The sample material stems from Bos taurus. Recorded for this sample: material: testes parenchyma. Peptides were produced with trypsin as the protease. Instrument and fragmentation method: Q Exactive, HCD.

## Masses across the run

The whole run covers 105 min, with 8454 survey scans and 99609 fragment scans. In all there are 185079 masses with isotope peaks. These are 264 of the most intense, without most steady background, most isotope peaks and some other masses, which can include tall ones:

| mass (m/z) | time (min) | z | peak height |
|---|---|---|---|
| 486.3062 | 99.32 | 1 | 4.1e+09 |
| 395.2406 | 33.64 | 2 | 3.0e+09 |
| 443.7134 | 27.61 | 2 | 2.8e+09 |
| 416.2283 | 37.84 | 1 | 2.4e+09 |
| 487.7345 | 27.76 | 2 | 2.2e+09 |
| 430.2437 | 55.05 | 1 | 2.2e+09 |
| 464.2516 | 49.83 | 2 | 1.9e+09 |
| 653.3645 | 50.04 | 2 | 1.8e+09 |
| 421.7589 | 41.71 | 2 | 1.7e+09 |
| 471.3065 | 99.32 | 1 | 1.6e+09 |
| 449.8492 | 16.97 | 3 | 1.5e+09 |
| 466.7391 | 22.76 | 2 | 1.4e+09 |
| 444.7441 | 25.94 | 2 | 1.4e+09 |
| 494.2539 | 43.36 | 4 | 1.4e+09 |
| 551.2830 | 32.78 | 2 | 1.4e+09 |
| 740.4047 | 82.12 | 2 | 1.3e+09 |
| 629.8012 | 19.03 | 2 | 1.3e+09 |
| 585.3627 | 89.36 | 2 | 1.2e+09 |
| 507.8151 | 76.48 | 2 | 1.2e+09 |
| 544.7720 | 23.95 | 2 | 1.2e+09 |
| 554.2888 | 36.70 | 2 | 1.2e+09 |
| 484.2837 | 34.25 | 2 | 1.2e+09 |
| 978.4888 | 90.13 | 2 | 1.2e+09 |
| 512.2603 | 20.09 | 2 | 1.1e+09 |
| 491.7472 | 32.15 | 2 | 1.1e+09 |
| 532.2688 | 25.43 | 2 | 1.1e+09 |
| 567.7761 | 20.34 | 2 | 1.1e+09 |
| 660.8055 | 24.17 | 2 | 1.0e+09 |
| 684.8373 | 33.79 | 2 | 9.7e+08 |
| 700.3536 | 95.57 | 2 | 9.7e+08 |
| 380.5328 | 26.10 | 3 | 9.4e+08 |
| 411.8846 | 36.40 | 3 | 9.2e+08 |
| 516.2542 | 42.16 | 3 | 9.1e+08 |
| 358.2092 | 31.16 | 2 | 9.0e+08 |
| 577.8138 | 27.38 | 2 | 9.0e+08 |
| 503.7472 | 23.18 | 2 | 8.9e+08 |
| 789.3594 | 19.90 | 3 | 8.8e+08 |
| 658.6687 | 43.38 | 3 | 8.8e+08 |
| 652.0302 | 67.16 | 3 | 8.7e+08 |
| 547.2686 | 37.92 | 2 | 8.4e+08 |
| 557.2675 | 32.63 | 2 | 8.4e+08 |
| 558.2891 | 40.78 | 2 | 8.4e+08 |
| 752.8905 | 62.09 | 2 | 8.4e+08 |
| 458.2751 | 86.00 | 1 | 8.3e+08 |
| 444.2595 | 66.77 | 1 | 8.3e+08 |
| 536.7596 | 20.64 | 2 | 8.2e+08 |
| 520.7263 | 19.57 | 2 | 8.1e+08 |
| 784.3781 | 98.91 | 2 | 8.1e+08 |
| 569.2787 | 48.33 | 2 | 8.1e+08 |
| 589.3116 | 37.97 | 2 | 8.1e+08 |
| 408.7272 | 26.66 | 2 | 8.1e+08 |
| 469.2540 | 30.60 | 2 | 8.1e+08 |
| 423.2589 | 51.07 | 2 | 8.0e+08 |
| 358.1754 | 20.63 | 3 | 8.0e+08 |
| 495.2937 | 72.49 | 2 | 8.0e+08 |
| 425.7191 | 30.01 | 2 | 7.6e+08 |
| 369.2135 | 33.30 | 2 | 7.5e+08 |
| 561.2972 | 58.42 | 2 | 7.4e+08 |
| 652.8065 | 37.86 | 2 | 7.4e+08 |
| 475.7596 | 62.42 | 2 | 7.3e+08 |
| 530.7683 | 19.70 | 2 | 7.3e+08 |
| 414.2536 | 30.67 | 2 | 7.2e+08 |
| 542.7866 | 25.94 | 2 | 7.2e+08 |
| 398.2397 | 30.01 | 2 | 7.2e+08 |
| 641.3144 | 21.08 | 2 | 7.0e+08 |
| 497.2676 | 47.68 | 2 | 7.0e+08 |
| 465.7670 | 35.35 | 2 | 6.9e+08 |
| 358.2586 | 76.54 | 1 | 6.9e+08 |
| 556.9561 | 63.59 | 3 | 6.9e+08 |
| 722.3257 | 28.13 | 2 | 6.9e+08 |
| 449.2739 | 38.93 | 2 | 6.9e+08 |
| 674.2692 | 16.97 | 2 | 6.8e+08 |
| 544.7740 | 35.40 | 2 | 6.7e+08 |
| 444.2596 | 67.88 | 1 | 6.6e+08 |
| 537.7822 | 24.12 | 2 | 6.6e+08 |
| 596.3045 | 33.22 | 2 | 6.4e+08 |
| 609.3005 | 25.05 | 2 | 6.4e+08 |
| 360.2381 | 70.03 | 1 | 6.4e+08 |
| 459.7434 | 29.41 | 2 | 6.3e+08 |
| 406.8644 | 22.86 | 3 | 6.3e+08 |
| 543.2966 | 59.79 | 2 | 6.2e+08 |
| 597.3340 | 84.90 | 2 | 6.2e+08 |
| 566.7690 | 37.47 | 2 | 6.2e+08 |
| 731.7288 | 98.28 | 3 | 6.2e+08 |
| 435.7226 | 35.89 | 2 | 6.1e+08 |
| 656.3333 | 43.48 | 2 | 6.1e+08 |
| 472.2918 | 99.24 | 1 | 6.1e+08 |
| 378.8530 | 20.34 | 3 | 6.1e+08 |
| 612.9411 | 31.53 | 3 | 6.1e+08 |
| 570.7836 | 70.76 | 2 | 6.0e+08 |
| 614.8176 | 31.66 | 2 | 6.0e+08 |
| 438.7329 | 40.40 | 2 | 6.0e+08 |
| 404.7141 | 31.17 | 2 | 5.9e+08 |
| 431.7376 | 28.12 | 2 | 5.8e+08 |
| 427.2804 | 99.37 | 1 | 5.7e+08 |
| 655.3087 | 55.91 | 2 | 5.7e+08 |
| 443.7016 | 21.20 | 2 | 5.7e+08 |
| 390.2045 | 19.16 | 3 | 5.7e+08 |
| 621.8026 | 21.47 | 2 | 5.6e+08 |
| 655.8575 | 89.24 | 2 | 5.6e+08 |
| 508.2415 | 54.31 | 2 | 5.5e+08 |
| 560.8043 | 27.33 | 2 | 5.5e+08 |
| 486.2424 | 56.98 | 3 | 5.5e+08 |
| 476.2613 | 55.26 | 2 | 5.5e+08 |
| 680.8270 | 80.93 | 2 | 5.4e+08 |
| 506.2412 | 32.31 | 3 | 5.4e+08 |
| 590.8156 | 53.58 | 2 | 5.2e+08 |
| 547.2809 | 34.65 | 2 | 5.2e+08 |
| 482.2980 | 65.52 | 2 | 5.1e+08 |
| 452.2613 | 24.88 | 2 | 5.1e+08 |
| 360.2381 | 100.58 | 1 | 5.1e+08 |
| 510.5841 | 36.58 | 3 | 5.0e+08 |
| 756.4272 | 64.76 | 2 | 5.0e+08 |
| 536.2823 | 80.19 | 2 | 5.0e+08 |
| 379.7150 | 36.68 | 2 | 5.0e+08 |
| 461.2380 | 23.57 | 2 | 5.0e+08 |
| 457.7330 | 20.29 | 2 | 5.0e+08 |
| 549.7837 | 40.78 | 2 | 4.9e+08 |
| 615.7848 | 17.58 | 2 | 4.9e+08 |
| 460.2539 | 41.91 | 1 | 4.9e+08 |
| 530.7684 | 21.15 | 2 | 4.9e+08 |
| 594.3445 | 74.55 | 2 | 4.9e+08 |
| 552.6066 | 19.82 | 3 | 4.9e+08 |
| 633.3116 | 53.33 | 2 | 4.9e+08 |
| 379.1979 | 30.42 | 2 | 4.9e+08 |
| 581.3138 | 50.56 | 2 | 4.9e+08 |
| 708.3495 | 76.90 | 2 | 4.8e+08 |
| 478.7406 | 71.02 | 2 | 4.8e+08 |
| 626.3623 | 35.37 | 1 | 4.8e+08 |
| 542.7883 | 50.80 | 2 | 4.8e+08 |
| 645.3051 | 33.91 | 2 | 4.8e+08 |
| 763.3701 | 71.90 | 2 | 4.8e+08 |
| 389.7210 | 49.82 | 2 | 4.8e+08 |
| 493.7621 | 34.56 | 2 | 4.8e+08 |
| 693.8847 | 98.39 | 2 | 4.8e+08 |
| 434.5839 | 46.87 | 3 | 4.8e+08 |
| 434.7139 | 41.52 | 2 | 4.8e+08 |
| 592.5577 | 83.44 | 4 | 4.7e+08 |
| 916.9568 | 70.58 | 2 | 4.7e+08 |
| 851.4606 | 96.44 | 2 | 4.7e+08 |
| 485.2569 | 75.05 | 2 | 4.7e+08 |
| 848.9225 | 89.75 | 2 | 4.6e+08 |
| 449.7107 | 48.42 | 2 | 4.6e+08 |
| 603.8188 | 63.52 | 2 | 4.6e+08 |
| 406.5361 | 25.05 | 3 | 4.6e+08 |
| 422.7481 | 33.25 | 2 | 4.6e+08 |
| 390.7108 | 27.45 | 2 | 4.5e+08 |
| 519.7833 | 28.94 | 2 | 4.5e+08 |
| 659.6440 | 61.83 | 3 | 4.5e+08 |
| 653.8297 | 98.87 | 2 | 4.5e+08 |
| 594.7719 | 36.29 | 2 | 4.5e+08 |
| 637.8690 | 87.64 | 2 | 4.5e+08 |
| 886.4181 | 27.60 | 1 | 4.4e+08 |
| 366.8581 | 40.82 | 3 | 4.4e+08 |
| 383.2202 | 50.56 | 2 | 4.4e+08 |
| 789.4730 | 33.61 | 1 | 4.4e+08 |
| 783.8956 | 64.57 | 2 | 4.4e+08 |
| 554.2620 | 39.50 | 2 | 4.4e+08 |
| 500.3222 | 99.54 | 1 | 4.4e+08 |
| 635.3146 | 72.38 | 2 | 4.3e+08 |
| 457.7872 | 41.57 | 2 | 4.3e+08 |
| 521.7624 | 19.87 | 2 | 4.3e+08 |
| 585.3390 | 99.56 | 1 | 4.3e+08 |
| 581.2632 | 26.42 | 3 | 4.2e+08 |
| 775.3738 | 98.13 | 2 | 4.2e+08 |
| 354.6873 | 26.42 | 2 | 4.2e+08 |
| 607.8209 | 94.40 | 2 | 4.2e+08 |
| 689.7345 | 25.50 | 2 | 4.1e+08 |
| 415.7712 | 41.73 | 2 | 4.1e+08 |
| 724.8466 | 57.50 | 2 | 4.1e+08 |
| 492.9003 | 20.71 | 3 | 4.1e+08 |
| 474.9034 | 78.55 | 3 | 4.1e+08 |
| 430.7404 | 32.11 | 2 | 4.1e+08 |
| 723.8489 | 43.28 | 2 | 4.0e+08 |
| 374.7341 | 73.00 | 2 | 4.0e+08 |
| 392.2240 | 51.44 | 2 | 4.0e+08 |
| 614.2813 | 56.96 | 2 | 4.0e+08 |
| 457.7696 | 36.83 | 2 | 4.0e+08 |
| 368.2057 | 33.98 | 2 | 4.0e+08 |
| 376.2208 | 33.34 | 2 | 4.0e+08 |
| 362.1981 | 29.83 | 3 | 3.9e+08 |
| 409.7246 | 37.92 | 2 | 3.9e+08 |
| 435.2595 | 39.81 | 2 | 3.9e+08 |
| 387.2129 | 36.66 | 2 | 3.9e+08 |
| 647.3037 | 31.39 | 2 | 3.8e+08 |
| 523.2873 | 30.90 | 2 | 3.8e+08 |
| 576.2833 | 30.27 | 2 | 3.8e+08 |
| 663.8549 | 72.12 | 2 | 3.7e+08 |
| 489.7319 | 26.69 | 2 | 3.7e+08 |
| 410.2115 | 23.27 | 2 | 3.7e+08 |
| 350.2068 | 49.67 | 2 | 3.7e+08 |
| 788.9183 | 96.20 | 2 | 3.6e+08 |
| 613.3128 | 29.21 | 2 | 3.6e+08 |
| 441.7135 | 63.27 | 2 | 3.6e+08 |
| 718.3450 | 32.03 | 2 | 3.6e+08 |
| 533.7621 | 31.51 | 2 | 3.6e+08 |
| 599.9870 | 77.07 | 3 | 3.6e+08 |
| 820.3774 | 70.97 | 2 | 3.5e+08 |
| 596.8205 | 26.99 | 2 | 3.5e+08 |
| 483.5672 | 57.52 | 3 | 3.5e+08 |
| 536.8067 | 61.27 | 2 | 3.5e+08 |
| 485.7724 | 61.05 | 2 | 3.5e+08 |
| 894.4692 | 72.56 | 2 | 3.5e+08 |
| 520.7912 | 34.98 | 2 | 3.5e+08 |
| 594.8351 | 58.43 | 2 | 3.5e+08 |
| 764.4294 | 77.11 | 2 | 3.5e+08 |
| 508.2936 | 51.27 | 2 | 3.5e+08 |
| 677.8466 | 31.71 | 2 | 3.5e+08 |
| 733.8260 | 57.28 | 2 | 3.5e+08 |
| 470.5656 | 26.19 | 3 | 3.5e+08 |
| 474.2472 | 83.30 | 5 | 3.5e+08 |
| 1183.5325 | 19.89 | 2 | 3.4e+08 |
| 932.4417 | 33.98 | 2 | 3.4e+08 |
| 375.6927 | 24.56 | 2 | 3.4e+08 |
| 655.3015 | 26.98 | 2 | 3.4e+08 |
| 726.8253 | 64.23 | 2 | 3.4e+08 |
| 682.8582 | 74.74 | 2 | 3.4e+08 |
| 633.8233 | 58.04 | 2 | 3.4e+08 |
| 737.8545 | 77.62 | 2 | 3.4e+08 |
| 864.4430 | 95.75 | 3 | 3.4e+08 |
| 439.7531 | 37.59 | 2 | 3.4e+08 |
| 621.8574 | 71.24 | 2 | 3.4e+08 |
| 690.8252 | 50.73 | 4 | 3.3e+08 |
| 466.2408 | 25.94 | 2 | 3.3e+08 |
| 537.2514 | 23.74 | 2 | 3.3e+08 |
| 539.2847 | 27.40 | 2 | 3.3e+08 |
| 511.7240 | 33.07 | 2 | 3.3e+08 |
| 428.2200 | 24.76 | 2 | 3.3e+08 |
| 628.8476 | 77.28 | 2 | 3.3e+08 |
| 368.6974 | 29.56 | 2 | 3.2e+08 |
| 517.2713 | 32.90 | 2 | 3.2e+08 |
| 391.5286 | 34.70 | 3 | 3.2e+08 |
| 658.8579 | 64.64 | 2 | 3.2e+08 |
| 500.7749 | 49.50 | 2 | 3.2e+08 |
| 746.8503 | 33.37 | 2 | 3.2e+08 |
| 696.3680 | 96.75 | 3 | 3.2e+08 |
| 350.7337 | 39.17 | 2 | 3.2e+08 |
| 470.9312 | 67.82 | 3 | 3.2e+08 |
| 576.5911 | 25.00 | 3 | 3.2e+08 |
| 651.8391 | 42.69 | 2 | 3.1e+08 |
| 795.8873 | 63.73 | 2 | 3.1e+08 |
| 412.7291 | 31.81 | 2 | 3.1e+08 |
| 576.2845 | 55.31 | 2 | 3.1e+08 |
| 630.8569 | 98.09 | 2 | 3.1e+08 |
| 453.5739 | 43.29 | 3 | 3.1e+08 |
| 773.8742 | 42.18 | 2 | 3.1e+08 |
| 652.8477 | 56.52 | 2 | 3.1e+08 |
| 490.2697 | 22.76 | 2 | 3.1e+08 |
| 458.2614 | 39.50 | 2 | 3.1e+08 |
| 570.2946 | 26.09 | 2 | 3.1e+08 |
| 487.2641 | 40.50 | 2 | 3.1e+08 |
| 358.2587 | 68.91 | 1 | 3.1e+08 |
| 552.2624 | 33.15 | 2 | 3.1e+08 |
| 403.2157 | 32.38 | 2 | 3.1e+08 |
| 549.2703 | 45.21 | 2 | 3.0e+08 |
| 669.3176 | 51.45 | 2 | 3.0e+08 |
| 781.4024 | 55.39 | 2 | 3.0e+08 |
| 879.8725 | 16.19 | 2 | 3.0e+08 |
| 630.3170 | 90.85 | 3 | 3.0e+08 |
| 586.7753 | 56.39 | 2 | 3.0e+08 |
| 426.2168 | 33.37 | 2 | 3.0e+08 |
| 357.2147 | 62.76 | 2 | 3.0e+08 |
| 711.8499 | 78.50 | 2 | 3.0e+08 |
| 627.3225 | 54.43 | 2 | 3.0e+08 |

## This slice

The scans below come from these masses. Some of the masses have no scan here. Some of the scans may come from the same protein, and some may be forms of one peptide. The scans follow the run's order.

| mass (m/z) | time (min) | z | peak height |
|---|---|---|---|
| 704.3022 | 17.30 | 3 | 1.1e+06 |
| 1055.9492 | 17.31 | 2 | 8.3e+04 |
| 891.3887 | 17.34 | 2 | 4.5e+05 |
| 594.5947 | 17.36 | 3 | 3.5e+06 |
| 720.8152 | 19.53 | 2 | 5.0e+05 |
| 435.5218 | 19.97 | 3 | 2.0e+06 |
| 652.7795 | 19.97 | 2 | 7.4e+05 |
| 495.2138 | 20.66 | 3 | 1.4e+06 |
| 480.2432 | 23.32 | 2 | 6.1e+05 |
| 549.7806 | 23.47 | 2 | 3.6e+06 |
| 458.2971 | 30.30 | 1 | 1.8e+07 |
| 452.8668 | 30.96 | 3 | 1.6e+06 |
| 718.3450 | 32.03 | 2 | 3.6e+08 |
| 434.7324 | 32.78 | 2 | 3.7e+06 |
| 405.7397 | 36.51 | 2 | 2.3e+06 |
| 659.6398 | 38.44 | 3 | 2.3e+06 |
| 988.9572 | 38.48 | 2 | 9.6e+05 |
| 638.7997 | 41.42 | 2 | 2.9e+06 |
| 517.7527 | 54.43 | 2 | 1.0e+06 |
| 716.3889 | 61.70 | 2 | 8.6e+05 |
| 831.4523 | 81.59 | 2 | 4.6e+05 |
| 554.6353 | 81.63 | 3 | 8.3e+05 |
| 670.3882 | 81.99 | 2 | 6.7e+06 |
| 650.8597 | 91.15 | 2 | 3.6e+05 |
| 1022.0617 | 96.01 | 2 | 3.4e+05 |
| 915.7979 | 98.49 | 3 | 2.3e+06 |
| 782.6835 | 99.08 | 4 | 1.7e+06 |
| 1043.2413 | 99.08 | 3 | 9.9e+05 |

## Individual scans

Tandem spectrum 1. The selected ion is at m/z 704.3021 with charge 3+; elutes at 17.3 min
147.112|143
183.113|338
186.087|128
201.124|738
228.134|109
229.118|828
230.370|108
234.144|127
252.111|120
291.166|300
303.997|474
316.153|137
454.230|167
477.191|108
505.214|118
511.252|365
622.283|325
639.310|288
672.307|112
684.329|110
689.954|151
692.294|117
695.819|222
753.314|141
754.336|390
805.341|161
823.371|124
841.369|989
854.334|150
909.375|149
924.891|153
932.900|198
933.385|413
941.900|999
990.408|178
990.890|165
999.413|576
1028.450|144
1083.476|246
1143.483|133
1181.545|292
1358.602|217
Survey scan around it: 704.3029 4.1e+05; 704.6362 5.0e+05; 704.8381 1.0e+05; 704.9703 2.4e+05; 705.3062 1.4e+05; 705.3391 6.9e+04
Fragment ions: y19++ at 941.900, y8 at 841.369, b2 at 229.118, a2 at 201.124, y20++ at 999.413, y19-NH3++ at 933.385, y7 at 754.336, y5 at 511.252, y6-NH3 at 622.283, y3 at 291.166, y6 at 639.310, y11 at 1083.476, y14 at 1358.602, y19-H2O++ at 932.900, y20-H2O++ at 990.408, y4 at 454.230, y20-NH3++ at 990.890, y16++ at 805.341, y17-NH3++ at 854.334, b9-H2O at 909.375, y1 at 147.112, b7 at 753.314, b3 at 316.153, int GQ at 186.087, y2 at 234.144, y8-H2O at 823.371, int NH at 252.111, y10-NH3++ at 505.214
Matches:
* LDSADNHSSTGGQSDQGYGSK | very high
From: DENN domain containing 4C (DENND4C, F1N032)

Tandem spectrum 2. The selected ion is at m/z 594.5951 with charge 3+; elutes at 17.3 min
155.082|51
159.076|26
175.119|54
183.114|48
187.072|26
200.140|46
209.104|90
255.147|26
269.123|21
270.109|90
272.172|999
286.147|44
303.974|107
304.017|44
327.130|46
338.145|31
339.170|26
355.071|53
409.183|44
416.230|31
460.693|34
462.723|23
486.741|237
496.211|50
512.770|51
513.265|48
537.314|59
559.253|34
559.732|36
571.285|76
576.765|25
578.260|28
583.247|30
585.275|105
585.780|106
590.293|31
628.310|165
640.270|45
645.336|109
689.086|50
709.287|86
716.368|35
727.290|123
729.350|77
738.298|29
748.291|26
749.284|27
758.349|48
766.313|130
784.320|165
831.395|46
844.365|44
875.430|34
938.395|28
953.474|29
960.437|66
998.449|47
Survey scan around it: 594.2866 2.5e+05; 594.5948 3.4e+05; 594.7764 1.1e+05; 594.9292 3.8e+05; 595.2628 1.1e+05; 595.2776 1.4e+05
Fragment ions: y2 at 272.172, y6 at 628.310, b9 at 784.320, b9-H2O at 766.313, b8 at 727.290, b2 at 209.104, int PGD at 270.109, b8-H2O at 709.287, y7 at 729.350, y5 at 571.285, y1 at 175.119, int GP at 155.082, b5 at 496.211, y10 at 998.449, int GPGD at 327.130, b7 at 640.270, b4 at 409.183, y8 at 844.365, y5++ at 286.147, b11-H2O++ at 460.693, b3 at 338.145, b6 at 583.247, b11 at 938.395, int AS at 159.076, y2-NH3 at 255.147
Matches:
* HAEASSGSGPGDTGPSDPR | very high
From: Zinc finger CCCH domain-containing protein 4 (ZC3H4, A0AAA9SY77)

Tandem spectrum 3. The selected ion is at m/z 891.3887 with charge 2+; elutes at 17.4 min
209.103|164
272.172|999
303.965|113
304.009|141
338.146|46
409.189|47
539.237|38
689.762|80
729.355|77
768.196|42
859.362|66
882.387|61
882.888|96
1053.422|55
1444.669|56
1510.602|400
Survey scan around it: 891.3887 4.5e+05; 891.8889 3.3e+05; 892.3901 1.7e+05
Same neutral mass as scan 2, in a different charge state and at about the same time. Shared peaks include scan 2's b2, b3, y2 and y7.
Fragment ions: y2 at 272.172, b17 at 1510.602, b2 at 209.103, precursor-H2O++ isotope at 882.888, y7 at 729.355, precursor-H2O++ at 882.387, b12 at 1053.422, b3 at 338.146
Matches:
* HAEASSGSGPGDTGPSDPR | high
From: Zinc finger CCCH domain-containing protein 4 (ZC3H4, A0AAA9SY77)

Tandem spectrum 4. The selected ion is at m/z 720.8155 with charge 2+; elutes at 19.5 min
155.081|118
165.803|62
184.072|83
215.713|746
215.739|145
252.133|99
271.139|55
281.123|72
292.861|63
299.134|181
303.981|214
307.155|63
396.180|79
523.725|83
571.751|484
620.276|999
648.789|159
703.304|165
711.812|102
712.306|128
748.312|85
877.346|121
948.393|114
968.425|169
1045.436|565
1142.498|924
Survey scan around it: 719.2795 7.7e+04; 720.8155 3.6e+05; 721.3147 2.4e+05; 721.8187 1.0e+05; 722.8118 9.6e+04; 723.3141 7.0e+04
Fragment ions: y11++ at 620.276, y10 at 1142.498, y9 at 1045.436, y10++ at 571.751, b4 at 299.134, y12++ at 648.789, precursor-NH3++ at 712.306, y7 at 877.346, int GP at 155.081, y8 at 948.393, precursor-H2O++ at 711.812, int GPP at 252.133, y6 at 748.312, b3-H2O at 184.072, b5 at 396.180, b4-H2O at 281.123, a4 at 271.139
Matches:
* GSGPPPAEEEEGER | very high
From: Zinc finger CCCH domain-containing protein 4 (ZC3H4, A0AAA9SY77)

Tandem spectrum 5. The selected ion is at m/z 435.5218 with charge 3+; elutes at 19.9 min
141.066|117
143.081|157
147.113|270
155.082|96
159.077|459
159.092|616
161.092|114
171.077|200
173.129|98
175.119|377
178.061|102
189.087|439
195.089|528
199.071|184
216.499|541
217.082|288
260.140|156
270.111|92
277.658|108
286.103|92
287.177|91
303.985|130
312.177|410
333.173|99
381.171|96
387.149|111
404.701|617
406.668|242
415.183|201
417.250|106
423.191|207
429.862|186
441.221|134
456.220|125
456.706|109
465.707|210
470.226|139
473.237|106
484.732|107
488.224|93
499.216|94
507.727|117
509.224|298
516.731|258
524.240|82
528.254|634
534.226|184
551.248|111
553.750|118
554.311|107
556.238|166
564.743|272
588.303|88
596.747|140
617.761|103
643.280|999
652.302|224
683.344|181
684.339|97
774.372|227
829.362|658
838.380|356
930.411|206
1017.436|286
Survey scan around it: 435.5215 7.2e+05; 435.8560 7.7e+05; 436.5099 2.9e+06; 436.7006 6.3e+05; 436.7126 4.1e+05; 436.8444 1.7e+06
Fragment ions: y5 at 643.280, y6 at 829.362, y4 at 528.254, Imm-W at 159.092, b2 at 159.077, int ST at 189.087, y2 at 312.177, y1 at 175.119, y8++ at 509.224, int SE at 217.082, y8 at 1017.436, y9-H2O++ at 564.743, y6-NH3++ at 406.668, y7++ at 465.707, y7 at 930.411, y6++ at 415.183, int ST-H2O at 171.077, int SE-H2O at 199.071, y3 at 441.221, b2-H2O at 141.066, int ST-CO at 161.092, y7-H2O++ at 456.706, b3-H2O at 270.111
Matches:
* ASESTWDSEHR | very high
From: DENN domain containing 4C (DENND4C, F1N032)

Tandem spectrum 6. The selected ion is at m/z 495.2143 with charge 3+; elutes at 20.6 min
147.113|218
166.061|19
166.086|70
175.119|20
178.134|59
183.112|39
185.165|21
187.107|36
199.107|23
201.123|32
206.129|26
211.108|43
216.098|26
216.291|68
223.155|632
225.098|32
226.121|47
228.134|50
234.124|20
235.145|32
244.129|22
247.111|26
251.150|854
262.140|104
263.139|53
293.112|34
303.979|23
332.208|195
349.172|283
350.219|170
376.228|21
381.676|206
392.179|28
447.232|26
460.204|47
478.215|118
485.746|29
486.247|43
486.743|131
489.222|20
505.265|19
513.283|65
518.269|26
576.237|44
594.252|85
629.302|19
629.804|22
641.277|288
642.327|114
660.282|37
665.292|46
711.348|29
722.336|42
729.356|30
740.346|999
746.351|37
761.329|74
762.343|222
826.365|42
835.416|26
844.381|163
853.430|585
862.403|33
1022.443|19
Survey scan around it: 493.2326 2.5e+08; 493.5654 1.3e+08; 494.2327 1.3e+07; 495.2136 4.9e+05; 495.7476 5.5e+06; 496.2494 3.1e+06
Fragment ions: -
Matches: unassigned

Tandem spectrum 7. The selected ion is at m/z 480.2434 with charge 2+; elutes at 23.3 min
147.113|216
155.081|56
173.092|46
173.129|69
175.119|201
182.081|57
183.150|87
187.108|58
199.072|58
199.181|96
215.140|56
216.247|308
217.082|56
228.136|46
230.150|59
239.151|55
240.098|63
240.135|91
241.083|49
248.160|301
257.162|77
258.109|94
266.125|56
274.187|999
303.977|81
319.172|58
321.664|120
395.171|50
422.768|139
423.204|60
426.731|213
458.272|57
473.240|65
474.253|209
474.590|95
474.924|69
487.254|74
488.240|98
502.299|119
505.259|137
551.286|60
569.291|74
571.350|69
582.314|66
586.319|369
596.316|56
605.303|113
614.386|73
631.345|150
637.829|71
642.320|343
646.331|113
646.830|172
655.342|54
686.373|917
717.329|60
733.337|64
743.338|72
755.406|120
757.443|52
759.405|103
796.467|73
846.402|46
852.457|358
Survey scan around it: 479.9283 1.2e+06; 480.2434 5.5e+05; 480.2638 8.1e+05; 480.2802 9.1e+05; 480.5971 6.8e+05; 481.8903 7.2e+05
Fragment ions: y2 at 274.187, y1 at 175.119, y5 at 631.345, y4 at 502.299, y7 at 759.405, b3 at 258.109, y2-NH3 at 257.162, b3-H2O at 240.098, a2 at 173.092
Matches:
* EAGAEEVVR | very high
From: Jade family PHD finger 2 (JADE2, A0AAA9SLA8)
Probable co-eluting peptide: KQESLPLHQETK/3 at m/z 479.93, with y1 at 147.113, y2 at 248.160, b4 at 473.240, y4 at 505.259, b5 at 586.319, y5 at 642.320, y6 at 755.406, y7 at 852.457

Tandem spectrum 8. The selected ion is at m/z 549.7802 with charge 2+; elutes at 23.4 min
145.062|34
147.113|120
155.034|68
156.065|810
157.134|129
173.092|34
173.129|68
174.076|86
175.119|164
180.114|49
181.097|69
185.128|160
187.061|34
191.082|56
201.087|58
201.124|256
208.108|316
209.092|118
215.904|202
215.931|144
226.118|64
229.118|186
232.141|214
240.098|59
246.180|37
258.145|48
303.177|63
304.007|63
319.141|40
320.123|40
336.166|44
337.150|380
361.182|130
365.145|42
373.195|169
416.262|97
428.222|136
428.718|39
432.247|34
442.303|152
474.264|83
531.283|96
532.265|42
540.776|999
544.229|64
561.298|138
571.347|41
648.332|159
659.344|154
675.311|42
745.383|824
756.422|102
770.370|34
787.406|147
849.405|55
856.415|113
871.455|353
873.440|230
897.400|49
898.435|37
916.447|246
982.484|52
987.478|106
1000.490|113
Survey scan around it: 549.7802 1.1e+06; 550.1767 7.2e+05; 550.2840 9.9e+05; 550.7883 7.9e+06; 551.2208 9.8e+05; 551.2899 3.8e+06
Fragment ions: precursor-H2O++ at 540.776, y7 at 745.383, b3-NH3 at 337.150, b2-H2O at 208.108, int SL at 201.124, y8 at 873.440, y2 at 232.141, y7++ at 373.195, y1 at 175.119, y6 at 648.332, y5 at 561.298, y8-H2O++ at 428.222, y3 at 361.182, b2-NH3 at 209.092, y8-NH3 at 856.415, y4 at 474.264, int SL-CO at 173.129, b2 at 226.118, b8-H2O at 849.405, b3-H2O at 336.166
Matches:
* QPQPSSLEGR | very high
From: Methionine--tRNA ligase, cytoplasmic (MARS1, Q2T9L8)

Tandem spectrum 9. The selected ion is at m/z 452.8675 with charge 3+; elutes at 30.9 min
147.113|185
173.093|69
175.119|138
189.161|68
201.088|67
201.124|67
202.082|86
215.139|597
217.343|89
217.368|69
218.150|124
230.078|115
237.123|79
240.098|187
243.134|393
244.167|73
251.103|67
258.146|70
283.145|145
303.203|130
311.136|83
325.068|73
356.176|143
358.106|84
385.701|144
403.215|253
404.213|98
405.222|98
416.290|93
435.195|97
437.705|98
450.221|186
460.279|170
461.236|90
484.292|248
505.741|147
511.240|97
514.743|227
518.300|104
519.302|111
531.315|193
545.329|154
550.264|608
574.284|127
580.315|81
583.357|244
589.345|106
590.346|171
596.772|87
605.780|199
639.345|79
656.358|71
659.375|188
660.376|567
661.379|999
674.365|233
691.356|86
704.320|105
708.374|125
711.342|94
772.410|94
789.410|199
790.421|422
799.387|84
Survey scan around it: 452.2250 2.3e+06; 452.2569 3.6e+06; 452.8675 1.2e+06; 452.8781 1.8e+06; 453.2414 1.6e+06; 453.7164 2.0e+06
Fragment ions: y1 at 147.113, y6++ at 356.176, y5 at 574.284, y7++ at 437.705, y8++ at 511.240, y6 at 711.342, y2 at 244.167
Matches:
* GDYFYHSENPK | high
From: TMEM43 protein (TMEM43, A6QQR5)

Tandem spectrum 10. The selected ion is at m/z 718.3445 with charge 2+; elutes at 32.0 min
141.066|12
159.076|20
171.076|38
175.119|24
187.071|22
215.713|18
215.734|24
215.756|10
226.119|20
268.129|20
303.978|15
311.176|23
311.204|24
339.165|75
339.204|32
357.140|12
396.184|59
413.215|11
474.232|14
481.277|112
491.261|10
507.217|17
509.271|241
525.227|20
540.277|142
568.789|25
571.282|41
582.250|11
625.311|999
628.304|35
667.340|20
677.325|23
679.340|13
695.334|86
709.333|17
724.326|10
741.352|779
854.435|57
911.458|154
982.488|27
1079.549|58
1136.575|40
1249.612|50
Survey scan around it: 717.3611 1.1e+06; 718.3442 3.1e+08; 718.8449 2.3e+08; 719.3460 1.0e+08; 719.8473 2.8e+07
Fragment ions: -
Matches: no reliable match

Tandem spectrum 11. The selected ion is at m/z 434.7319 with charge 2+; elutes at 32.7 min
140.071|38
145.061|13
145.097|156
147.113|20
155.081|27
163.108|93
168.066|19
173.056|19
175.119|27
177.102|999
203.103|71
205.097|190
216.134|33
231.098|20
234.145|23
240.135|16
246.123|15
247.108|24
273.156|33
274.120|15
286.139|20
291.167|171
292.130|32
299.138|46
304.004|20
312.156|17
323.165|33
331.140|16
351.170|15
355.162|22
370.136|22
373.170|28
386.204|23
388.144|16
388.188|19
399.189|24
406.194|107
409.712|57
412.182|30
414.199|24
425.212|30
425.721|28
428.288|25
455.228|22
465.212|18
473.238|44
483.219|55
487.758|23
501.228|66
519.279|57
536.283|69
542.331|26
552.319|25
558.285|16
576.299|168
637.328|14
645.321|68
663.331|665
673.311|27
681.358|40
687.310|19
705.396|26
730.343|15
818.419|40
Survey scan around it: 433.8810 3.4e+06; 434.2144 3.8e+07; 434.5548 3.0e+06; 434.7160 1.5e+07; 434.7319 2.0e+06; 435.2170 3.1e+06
Fragment ions: a2 at 299.138, precursor-H2O++ at 425.721, y5 at 542.331, y6 at 705.396, y4 at 428.288, y1 at 147.113
Matches:
* YYNAPLK | high
From: Sushi domain containing 1 (SUSD1, A0AAA9TRF2)

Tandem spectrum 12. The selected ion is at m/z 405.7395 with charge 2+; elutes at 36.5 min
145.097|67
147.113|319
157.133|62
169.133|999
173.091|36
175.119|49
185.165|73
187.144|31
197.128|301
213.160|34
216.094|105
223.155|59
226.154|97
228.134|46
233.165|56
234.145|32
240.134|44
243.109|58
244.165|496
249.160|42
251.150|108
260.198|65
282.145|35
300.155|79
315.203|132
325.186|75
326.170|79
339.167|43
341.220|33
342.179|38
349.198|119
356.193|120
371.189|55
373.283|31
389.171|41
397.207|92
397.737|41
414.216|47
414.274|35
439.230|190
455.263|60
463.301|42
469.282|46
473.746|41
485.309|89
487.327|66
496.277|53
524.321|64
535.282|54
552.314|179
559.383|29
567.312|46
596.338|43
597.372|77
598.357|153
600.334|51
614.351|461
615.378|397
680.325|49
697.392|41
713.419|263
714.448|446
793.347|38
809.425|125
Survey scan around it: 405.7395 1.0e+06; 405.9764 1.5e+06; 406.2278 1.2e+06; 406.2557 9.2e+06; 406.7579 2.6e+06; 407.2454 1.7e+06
Fragment ions: a2 at 169.133, y2 at 244.165, y6 at 614.351, y1 at 147.113, b2 at 197.128, y7 at 713.419, y3 at 315.203, y2-H2O at 226.154, b4 at 397.207, y5 at 485.309, int VEA at 300.155, b3 at 326.170, int EAVA at 371.189, b5 at 496.277, b6 at 567.312, y6-H2O at 596.338, int VEA-H2O at 282.145, y4 at 414.274
Matches:
* PVEAVAPK | very high
From: a variant or close relative of Poly [ADP-ribose] polymerase 1 (PARP1, P18493)

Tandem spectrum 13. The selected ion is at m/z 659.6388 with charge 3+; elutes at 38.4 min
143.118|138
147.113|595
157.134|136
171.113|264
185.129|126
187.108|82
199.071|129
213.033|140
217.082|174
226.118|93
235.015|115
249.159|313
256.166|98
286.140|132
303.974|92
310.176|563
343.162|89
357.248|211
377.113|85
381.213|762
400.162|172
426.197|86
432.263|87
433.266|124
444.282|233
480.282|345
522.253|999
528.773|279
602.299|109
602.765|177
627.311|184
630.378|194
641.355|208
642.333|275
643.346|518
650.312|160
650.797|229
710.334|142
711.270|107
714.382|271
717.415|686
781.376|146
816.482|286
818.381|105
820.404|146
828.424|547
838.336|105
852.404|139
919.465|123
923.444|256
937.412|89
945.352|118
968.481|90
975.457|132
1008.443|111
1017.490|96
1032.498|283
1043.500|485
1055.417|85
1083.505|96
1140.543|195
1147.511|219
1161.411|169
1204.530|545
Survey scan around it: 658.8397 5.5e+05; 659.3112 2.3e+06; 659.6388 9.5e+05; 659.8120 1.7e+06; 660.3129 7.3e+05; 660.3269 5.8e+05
Fragment ions: y7 at 717.415, y1 at 147.113, y8 at 816.482, y4 at 444.282, y3 at 357.248, y6 at 630.378, b11 at 1161.411, y14-NH3++ at 710.334, b9 at 945.352, b7-H2O at 711.270
Matches:
* NHSDSSTSESEVSSVSPIK | high
From: Protein phosphatase 4 regulatory subunit 2 (PPP4R2, F1N3Z8)
Probable co-eluting peptide: IGDGM[+15.9949]NAYVAYK/2 at m/z 659.31, with b2 at 171.113, b3 at 286.140, y2 at 310.176, b4 at 343.162, y3 at 381.213, y4 at 480.282, y5 at 643.346, y6 at 714.382, y7 at 828.424, b8 at 838.336, b9 at 937.412, y8 at 975.457, b10 at 1008.443, y10 at 1147.511, y11 at 1204.530

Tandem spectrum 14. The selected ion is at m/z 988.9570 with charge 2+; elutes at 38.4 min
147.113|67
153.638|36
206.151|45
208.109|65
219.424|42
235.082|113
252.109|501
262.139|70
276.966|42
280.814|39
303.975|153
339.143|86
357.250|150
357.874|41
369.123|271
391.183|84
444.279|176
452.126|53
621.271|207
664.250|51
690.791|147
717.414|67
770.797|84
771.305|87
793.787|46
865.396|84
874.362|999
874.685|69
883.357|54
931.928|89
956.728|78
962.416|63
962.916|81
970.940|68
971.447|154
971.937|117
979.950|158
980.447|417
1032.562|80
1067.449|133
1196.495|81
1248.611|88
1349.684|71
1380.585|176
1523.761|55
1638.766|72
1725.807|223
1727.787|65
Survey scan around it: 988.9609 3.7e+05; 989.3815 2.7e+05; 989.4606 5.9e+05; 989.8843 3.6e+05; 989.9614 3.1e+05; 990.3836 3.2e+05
Same neutral mass as scan 13, in a different charge state and at about the same time. The peaks in common include scan 13's y1, y3, y4 and y7.
Fragment ions: b2 at 252.109, precursor-NH3++ at 980.447, y17 at 1725.807, y4 at 444.279, precursor-H2O++ at 979.950, y3 at 357.250, b2-NH3 at 235.082, y18++ at 931.928, y12 at 1248.611, b3 at 339.143, y10 at 1032.562, y16 at 1638.766, y13 at 1349.684, y7 at 717.414, y1 at 147.113, y15 at 1523.761
Matches:
* NHSDSSTSESEVSSVSPIK | very high
From: Protein phosphatase 4 regulatory subunit 2 (PPP4R2, F1N3Z8)

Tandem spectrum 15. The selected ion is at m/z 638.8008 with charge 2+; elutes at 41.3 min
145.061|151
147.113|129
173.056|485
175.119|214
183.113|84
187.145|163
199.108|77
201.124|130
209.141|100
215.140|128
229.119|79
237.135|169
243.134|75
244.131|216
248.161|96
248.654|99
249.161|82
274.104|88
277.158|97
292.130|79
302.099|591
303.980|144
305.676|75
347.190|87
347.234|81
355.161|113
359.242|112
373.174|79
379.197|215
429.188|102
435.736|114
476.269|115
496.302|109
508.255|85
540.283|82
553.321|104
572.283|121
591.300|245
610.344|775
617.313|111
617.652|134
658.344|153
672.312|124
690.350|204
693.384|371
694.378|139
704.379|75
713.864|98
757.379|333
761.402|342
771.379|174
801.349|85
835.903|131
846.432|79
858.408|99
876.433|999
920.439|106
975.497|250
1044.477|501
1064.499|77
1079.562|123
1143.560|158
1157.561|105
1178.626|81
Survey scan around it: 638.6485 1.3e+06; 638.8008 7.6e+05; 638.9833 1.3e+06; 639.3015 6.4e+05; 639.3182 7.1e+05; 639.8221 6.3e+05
Fragment ions: y8 at 876.433, b3 at 302.099, b2 at 173.056, y7 at 761.402, y9 at 975.497, y5 at 591.300, a2 at 145.061, y1 at 147.113, y4 at 476.269, y2 at 248.161, a3 at 274.104, y3 at 347.234, y6 at 704.379
Matches:
* GDEVDGIDEVTK | very high
From: Poly [ADP-ribose] polymerase 1 (PARP1, P18493)

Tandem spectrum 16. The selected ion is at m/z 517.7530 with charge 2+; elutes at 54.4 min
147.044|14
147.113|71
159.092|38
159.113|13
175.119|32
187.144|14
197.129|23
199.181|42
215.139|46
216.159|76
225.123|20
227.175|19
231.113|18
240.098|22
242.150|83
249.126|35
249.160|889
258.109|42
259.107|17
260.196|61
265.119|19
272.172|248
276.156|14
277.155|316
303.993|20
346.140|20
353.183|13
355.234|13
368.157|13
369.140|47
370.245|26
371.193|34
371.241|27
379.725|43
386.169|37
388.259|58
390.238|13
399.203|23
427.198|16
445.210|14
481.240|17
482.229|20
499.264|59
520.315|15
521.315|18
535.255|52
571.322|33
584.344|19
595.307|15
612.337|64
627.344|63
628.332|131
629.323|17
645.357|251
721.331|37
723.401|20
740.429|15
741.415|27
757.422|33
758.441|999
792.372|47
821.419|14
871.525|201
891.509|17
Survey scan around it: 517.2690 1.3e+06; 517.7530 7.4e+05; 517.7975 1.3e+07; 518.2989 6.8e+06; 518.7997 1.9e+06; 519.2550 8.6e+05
Fragment ions: y1 at 147.113, y4 at 535.255, y6 at 792.372, a2 at 215.139, Imm-W at 159.092, y5 at 721.331, b2-H2O at 225.123, y2 at 276.156
Matches:
* ELAWC[+57.0215]VEK | high
From: UPF0488 protein C8orf33 homolog (Q2KID8)
Probable co-eluting peptide: YLLQEQLK/2 at m/z 517.80, with y2 at 260.196, b2 at 277.155, b3 at 390.238, y5 at 645.357, y6 at 758.441, y7 at 871.525

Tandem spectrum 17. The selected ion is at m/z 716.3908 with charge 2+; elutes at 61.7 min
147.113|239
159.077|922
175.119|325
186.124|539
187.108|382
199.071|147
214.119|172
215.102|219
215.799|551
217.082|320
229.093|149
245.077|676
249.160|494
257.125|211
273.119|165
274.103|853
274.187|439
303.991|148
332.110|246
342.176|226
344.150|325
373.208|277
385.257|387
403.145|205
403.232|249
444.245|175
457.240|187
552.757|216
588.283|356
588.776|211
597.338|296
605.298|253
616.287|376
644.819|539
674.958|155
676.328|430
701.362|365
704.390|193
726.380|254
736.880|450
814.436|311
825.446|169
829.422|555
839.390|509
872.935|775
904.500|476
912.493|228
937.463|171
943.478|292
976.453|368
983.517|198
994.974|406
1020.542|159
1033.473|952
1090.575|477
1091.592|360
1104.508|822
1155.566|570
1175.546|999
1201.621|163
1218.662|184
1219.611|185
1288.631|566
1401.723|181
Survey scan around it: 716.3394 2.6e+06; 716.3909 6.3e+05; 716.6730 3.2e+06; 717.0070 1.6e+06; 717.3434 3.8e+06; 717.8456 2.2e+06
Fragment ions: b11-NH3 at 1155.566, a2 at 186.124, y8 at 904.500, y5-NH3 at 588.283, y1 at 147.113, b3 at 342.176, y6 at 704.390, y11 at 1218.662, y8-NH3++ at 444.245, b2 at 214.119
Matches:
* NVQSVSIVDTELK | high
From: Pachytene checkpoint protein 2 homolog (TRIP13, F1N3B9)
Probable co-eluting peptide: SADESGQALLAAGHYASDEVR/3 at m/z 716.34, with b2 at 159.077, y1 at 175.119, b3 at 274.103, y2 at 274.187, b4 at 403.145, y3 at 403.232, y6 at 676.328, y7 at 839.390, y8 at 976.453, y9 at 1033.473, y10 at 1104.508, y11 at 1175.546, y12 at 1288.631, y13 at 1401.723

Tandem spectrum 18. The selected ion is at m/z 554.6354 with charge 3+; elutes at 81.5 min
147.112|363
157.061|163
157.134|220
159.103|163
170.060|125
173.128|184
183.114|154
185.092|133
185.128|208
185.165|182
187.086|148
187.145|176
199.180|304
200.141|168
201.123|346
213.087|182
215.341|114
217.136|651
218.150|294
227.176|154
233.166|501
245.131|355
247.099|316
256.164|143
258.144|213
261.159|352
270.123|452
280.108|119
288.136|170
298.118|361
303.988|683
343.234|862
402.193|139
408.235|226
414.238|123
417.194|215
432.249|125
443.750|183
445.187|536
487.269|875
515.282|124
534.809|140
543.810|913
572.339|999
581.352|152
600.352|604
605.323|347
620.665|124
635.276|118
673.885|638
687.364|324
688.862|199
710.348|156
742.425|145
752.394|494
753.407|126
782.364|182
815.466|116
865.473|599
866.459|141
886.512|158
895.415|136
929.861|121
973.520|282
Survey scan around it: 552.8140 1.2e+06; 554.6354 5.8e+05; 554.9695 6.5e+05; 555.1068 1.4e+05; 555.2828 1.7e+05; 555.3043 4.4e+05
Fragment ions: y6 at 572.339, y11++ at 543.810, y10++ at 487.269, y13++ at 673.885, y12++ at 600.352, b3-H2O at 445.187, int FL-CO at 233.166, y1 at 147.112, b2-H2O at 298.118, int FL at 261.159, y2-NH3 at 201.123, y7 at 687.364, int LL-CO at 199.180, y2 at 218.150, y10 at 973.520, y8++ at 408.235, int SAV at 258.144, y9++ at 443.750, int DP at 213.087, a2 at 288.136, int LL at 227.176, y11-H2O++ at 534.809, int PS at 185.092, y8 at 815.466
Matches:
* EWFLLSAKDPSAVAK | very high
From: Glucose-6-phosphate isomerase (GPI, Q3ZBD7)

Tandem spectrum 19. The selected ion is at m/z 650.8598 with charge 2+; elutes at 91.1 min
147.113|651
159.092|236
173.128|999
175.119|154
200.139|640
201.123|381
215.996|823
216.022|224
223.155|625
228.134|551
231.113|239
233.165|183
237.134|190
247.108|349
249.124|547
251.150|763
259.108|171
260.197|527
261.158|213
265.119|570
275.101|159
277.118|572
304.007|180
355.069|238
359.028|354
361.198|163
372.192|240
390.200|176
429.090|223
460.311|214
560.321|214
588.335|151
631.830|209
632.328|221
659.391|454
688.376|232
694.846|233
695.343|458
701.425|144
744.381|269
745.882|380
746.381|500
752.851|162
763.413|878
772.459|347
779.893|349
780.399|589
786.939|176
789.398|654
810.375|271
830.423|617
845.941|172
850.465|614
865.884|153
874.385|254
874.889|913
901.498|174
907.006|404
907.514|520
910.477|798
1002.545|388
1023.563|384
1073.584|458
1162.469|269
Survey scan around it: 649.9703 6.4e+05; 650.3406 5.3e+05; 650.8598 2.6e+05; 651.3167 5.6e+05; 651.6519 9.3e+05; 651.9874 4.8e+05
Fragment ions: y1 at 147.113, a2 at 200.139, b2 at 228.134, y11 at 1073.584, y10 at 1002.545, y2-NH3 at 201.123, y8 at 772.459, y9 at 901.498, y6 at 588.335, y7 at 701.425
Matches:
* NLATEALGALEAK | very high
From: Receptor expression-enhancing protein 6 (REEP6, Q32LG5)

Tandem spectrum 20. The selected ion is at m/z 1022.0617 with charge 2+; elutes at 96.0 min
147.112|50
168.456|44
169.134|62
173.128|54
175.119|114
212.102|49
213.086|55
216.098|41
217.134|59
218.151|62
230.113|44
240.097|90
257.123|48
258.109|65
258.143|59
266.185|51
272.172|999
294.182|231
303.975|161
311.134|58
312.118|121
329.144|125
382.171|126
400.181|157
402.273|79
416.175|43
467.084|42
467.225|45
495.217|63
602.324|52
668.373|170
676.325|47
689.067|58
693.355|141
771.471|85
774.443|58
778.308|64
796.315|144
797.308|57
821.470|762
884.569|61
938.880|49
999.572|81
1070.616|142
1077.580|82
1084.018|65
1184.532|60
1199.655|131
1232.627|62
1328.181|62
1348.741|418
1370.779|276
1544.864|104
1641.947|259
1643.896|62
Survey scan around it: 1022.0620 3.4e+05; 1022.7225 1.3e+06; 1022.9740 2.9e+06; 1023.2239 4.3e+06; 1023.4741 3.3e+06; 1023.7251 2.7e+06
Fragment ions: y2 at 272.172, y16++ at 821.470, y13 at 1348.741, y16 at 1641.947, int PPV at 294.182, y6 at 668.373, b4 at 400.181, b7 at 693.355, b4-H2O at 382.171, b3 at 329.144, b3-NH3 at 312.118, y1 at 175.119, y15 at 1544.864, b2-H2O at 240.097, b2 at 258.109, b3-H2O at 311.134, int DP at 213.086, b7-NH3 at 676.325, a2 at 230.113, int QS at 216.098
Matches:
* QEAAPPVPAALQSLPALDPR with an M+2 precursor | high
From: Zinc finger CCCH domain-containing protein 4 (ZC3H4, A0AAA9SY77)

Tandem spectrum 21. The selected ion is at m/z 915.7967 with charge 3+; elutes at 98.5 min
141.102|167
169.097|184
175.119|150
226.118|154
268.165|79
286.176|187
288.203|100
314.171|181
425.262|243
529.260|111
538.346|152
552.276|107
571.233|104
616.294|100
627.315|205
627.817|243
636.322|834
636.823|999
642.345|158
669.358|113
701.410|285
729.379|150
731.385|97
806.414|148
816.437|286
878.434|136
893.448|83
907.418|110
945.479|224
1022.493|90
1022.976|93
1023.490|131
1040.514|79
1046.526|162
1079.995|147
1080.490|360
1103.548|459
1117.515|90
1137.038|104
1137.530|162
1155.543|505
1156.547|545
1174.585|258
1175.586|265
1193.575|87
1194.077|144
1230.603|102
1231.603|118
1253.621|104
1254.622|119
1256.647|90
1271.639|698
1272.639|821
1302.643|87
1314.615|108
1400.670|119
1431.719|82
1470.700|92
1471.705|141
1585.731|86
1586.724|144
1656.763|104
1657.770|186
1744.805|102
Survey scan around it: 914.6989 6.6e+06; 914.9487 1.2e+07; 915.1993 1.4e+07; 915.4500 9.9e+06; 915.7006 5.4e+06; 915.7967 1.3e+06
Fragment ions: y8 at 907.418, b12 at 1314.615
Matches:
* AVEREDVETGLDPLSLLATEC[+57.0215]IGEK with an M+1 precursor | low
* SLHFQATLQEKTEEIRGSLEC[+57.0215]LR | very low
From: DENN domain containing 4C (DENND4C, F1N032), if the peptide is right

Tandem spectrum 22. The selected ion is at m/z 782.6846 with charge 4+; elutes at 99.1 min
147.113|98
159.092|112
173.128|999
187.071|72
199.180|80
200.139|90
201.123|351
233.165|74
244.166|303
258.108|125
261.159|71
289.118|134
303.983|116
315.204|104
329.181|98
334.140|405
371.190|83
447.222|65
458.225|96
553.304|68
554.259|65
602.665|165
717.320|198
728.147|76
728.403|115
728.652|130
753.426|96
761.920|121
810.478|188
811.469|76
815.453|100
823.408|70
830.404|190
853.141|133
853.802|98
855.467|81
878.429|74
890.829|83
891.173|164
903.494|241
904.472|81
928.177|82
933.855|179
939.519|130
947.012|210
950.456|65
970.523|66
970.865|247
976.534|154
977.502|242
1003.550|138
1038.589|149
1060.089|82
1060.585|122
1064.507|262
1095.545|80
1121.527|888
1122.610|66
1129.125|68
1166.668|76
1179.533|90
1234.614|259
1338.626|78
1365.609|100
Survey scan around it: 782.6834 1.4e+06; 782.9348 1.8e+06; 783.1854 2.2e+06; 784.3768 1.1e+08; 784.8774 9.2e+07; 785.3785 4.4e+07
Against scan 12, this peptide measures about 2317.24 Da heavier. Recurring here: that scan's y1, y2 and y3.
Fragment ions: a2 at 173.128, b2 at 201.123, y2 at 244.166, y17++ at 903.494, y18++ at 947.012, y8 at 810.478, y26+++ at 933.855, y17+++ at 602.665, y27+++ at 976.534, y10 at 1038.589, y19++ at 1003.550, y24+++ at 853.141, y9 at 939.519, int QE at 258.108, y20++ isotope at 1060.585, y15++ at 761.920, Imm-W at 159.092, y3 at 315.204, y23+++ at 815.453, y1 at 147.113, b3 at 329.181, b7-H2O at 753.426, b4 at 458.225, y25+++ at 890.829, int LQE at 371.190, y20++ at 1060.089, y11 at 1166.668, b5-H2O at 553.304, b10 at 1122.610
Matches:
* SLQELLSTHLLSPWGAEVKVEPVEAVAPK | very high
From: a variant or close relative of Poly [ADP-ribose] polymerase 1 (PARP1, P18493)

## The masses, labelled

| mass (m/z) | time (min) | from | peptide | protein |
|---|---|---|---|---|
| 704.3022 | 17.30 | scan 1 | LDSADNHSSTGGQSDQGYGSK | DENND4C |
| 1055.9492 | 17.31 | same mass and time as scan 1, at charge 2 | LDSADNHSSTGGQSDQGYGSK | DENND4C |
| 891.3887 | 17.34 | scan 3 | HAEASSGSGPGDTGPSDPR | ZC3H4 |
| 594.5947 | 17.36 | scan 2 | HAEASSGSGPGDTGPSDPR | ZC3H4 |
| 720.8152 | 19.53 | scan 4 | GSGPPPAEEEEGER | ZC3H4 |
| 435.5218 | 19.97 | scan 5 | ASESTWDSEHR | DENND4C |
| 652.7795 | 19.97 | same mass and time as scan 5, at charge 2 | ASESTWDSEHR | DENND4C |
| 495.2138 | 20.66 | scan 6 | unassigned | - |
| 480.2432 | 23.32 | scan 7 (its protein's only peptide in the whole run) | EAGAEEVVR | JADE2 (rests on one peptide) |
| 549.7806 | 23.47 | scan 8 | QPQPSSLEGR | MARS1 |
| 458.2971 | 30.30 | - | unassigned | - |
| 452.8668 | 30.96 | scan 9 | GDYFYHSENPK | TMEM43 |
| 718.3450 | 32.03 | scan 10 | unassigned | - |
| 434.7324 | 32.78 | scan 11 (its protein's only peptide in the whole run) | YYNAPLK | SUSD1 (rests on one peptide) |
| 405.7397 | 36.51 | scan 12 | PVEAVAPK | a variant or close relative of PARP1 |
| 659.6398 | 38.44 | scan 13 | NHSDSSTSESEVSSVSPIK | PPP4R2 |
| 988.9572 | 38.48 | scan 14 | NHSDSSTSESEVSSVSPIK | PPP4R2 |
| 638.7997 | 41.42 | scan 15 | GDEVDGIDEVTK | PARP1 |
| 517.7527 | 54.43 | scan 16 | ELAWC[+57.0215]VEK | UPF0488 protein C8orf33 homolog (Q2KID8) |
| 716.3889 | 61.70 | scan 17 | NVQSVSIVDTELK | TRIP13 |
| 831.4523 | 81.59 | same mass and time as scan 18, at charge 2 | EWFLLSAKDPSAVAK | GPI |
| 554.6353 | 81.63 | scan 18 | EWFLLSAKDPSAVAK | GPI |
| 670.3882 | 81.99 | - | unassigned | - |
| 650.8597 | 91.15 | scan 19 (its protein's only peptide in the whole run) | NLATEALGALEAK | REEP6 (rests on one peptide) |
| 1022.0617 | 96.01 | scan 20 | QEAAPPVPAALQSLPALDPR with an M+2 precursor | ZC3H4 |
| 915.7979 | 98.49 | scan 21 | AVEREDVETGLDPLSLLATEC[+57.0215]IGEK with an M+1 precursor (uncertain) | DENND4C, if the peptide is right |
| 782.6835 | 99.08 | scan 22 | SLQELLSTHLLSPWGAEVKVEPVEAVAPK | a variant or close relative of PARP1 |
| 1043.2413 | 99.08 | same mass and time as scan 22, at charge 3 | SLQELLSTHLLSPWGAEVKVEPVEAVAPK | a variant or close relative of PARP1 |

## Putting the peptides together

- Scans 1 and 5: 2 peptides of DENN domain containing 4C (DENND4C, F1N032). These scans cover residues 950-970 and 1157-1167 of its 1949 residues. Scan 21 may belong here too.
- Scans 2, 3, 4 and 20: 3 peptides of Zinc finger CCCH domain-containing protein 4 (ZC3H4, A0AAA9SY77). These scans cover residues 884-902, 928-941 and 1003-1022 of its 1316 residues.
- Scans 12, 15 and 22: 3 peptides of Poly [ADP-ribose] polymerase 1 (PARP1, P18493) or of its close relatives.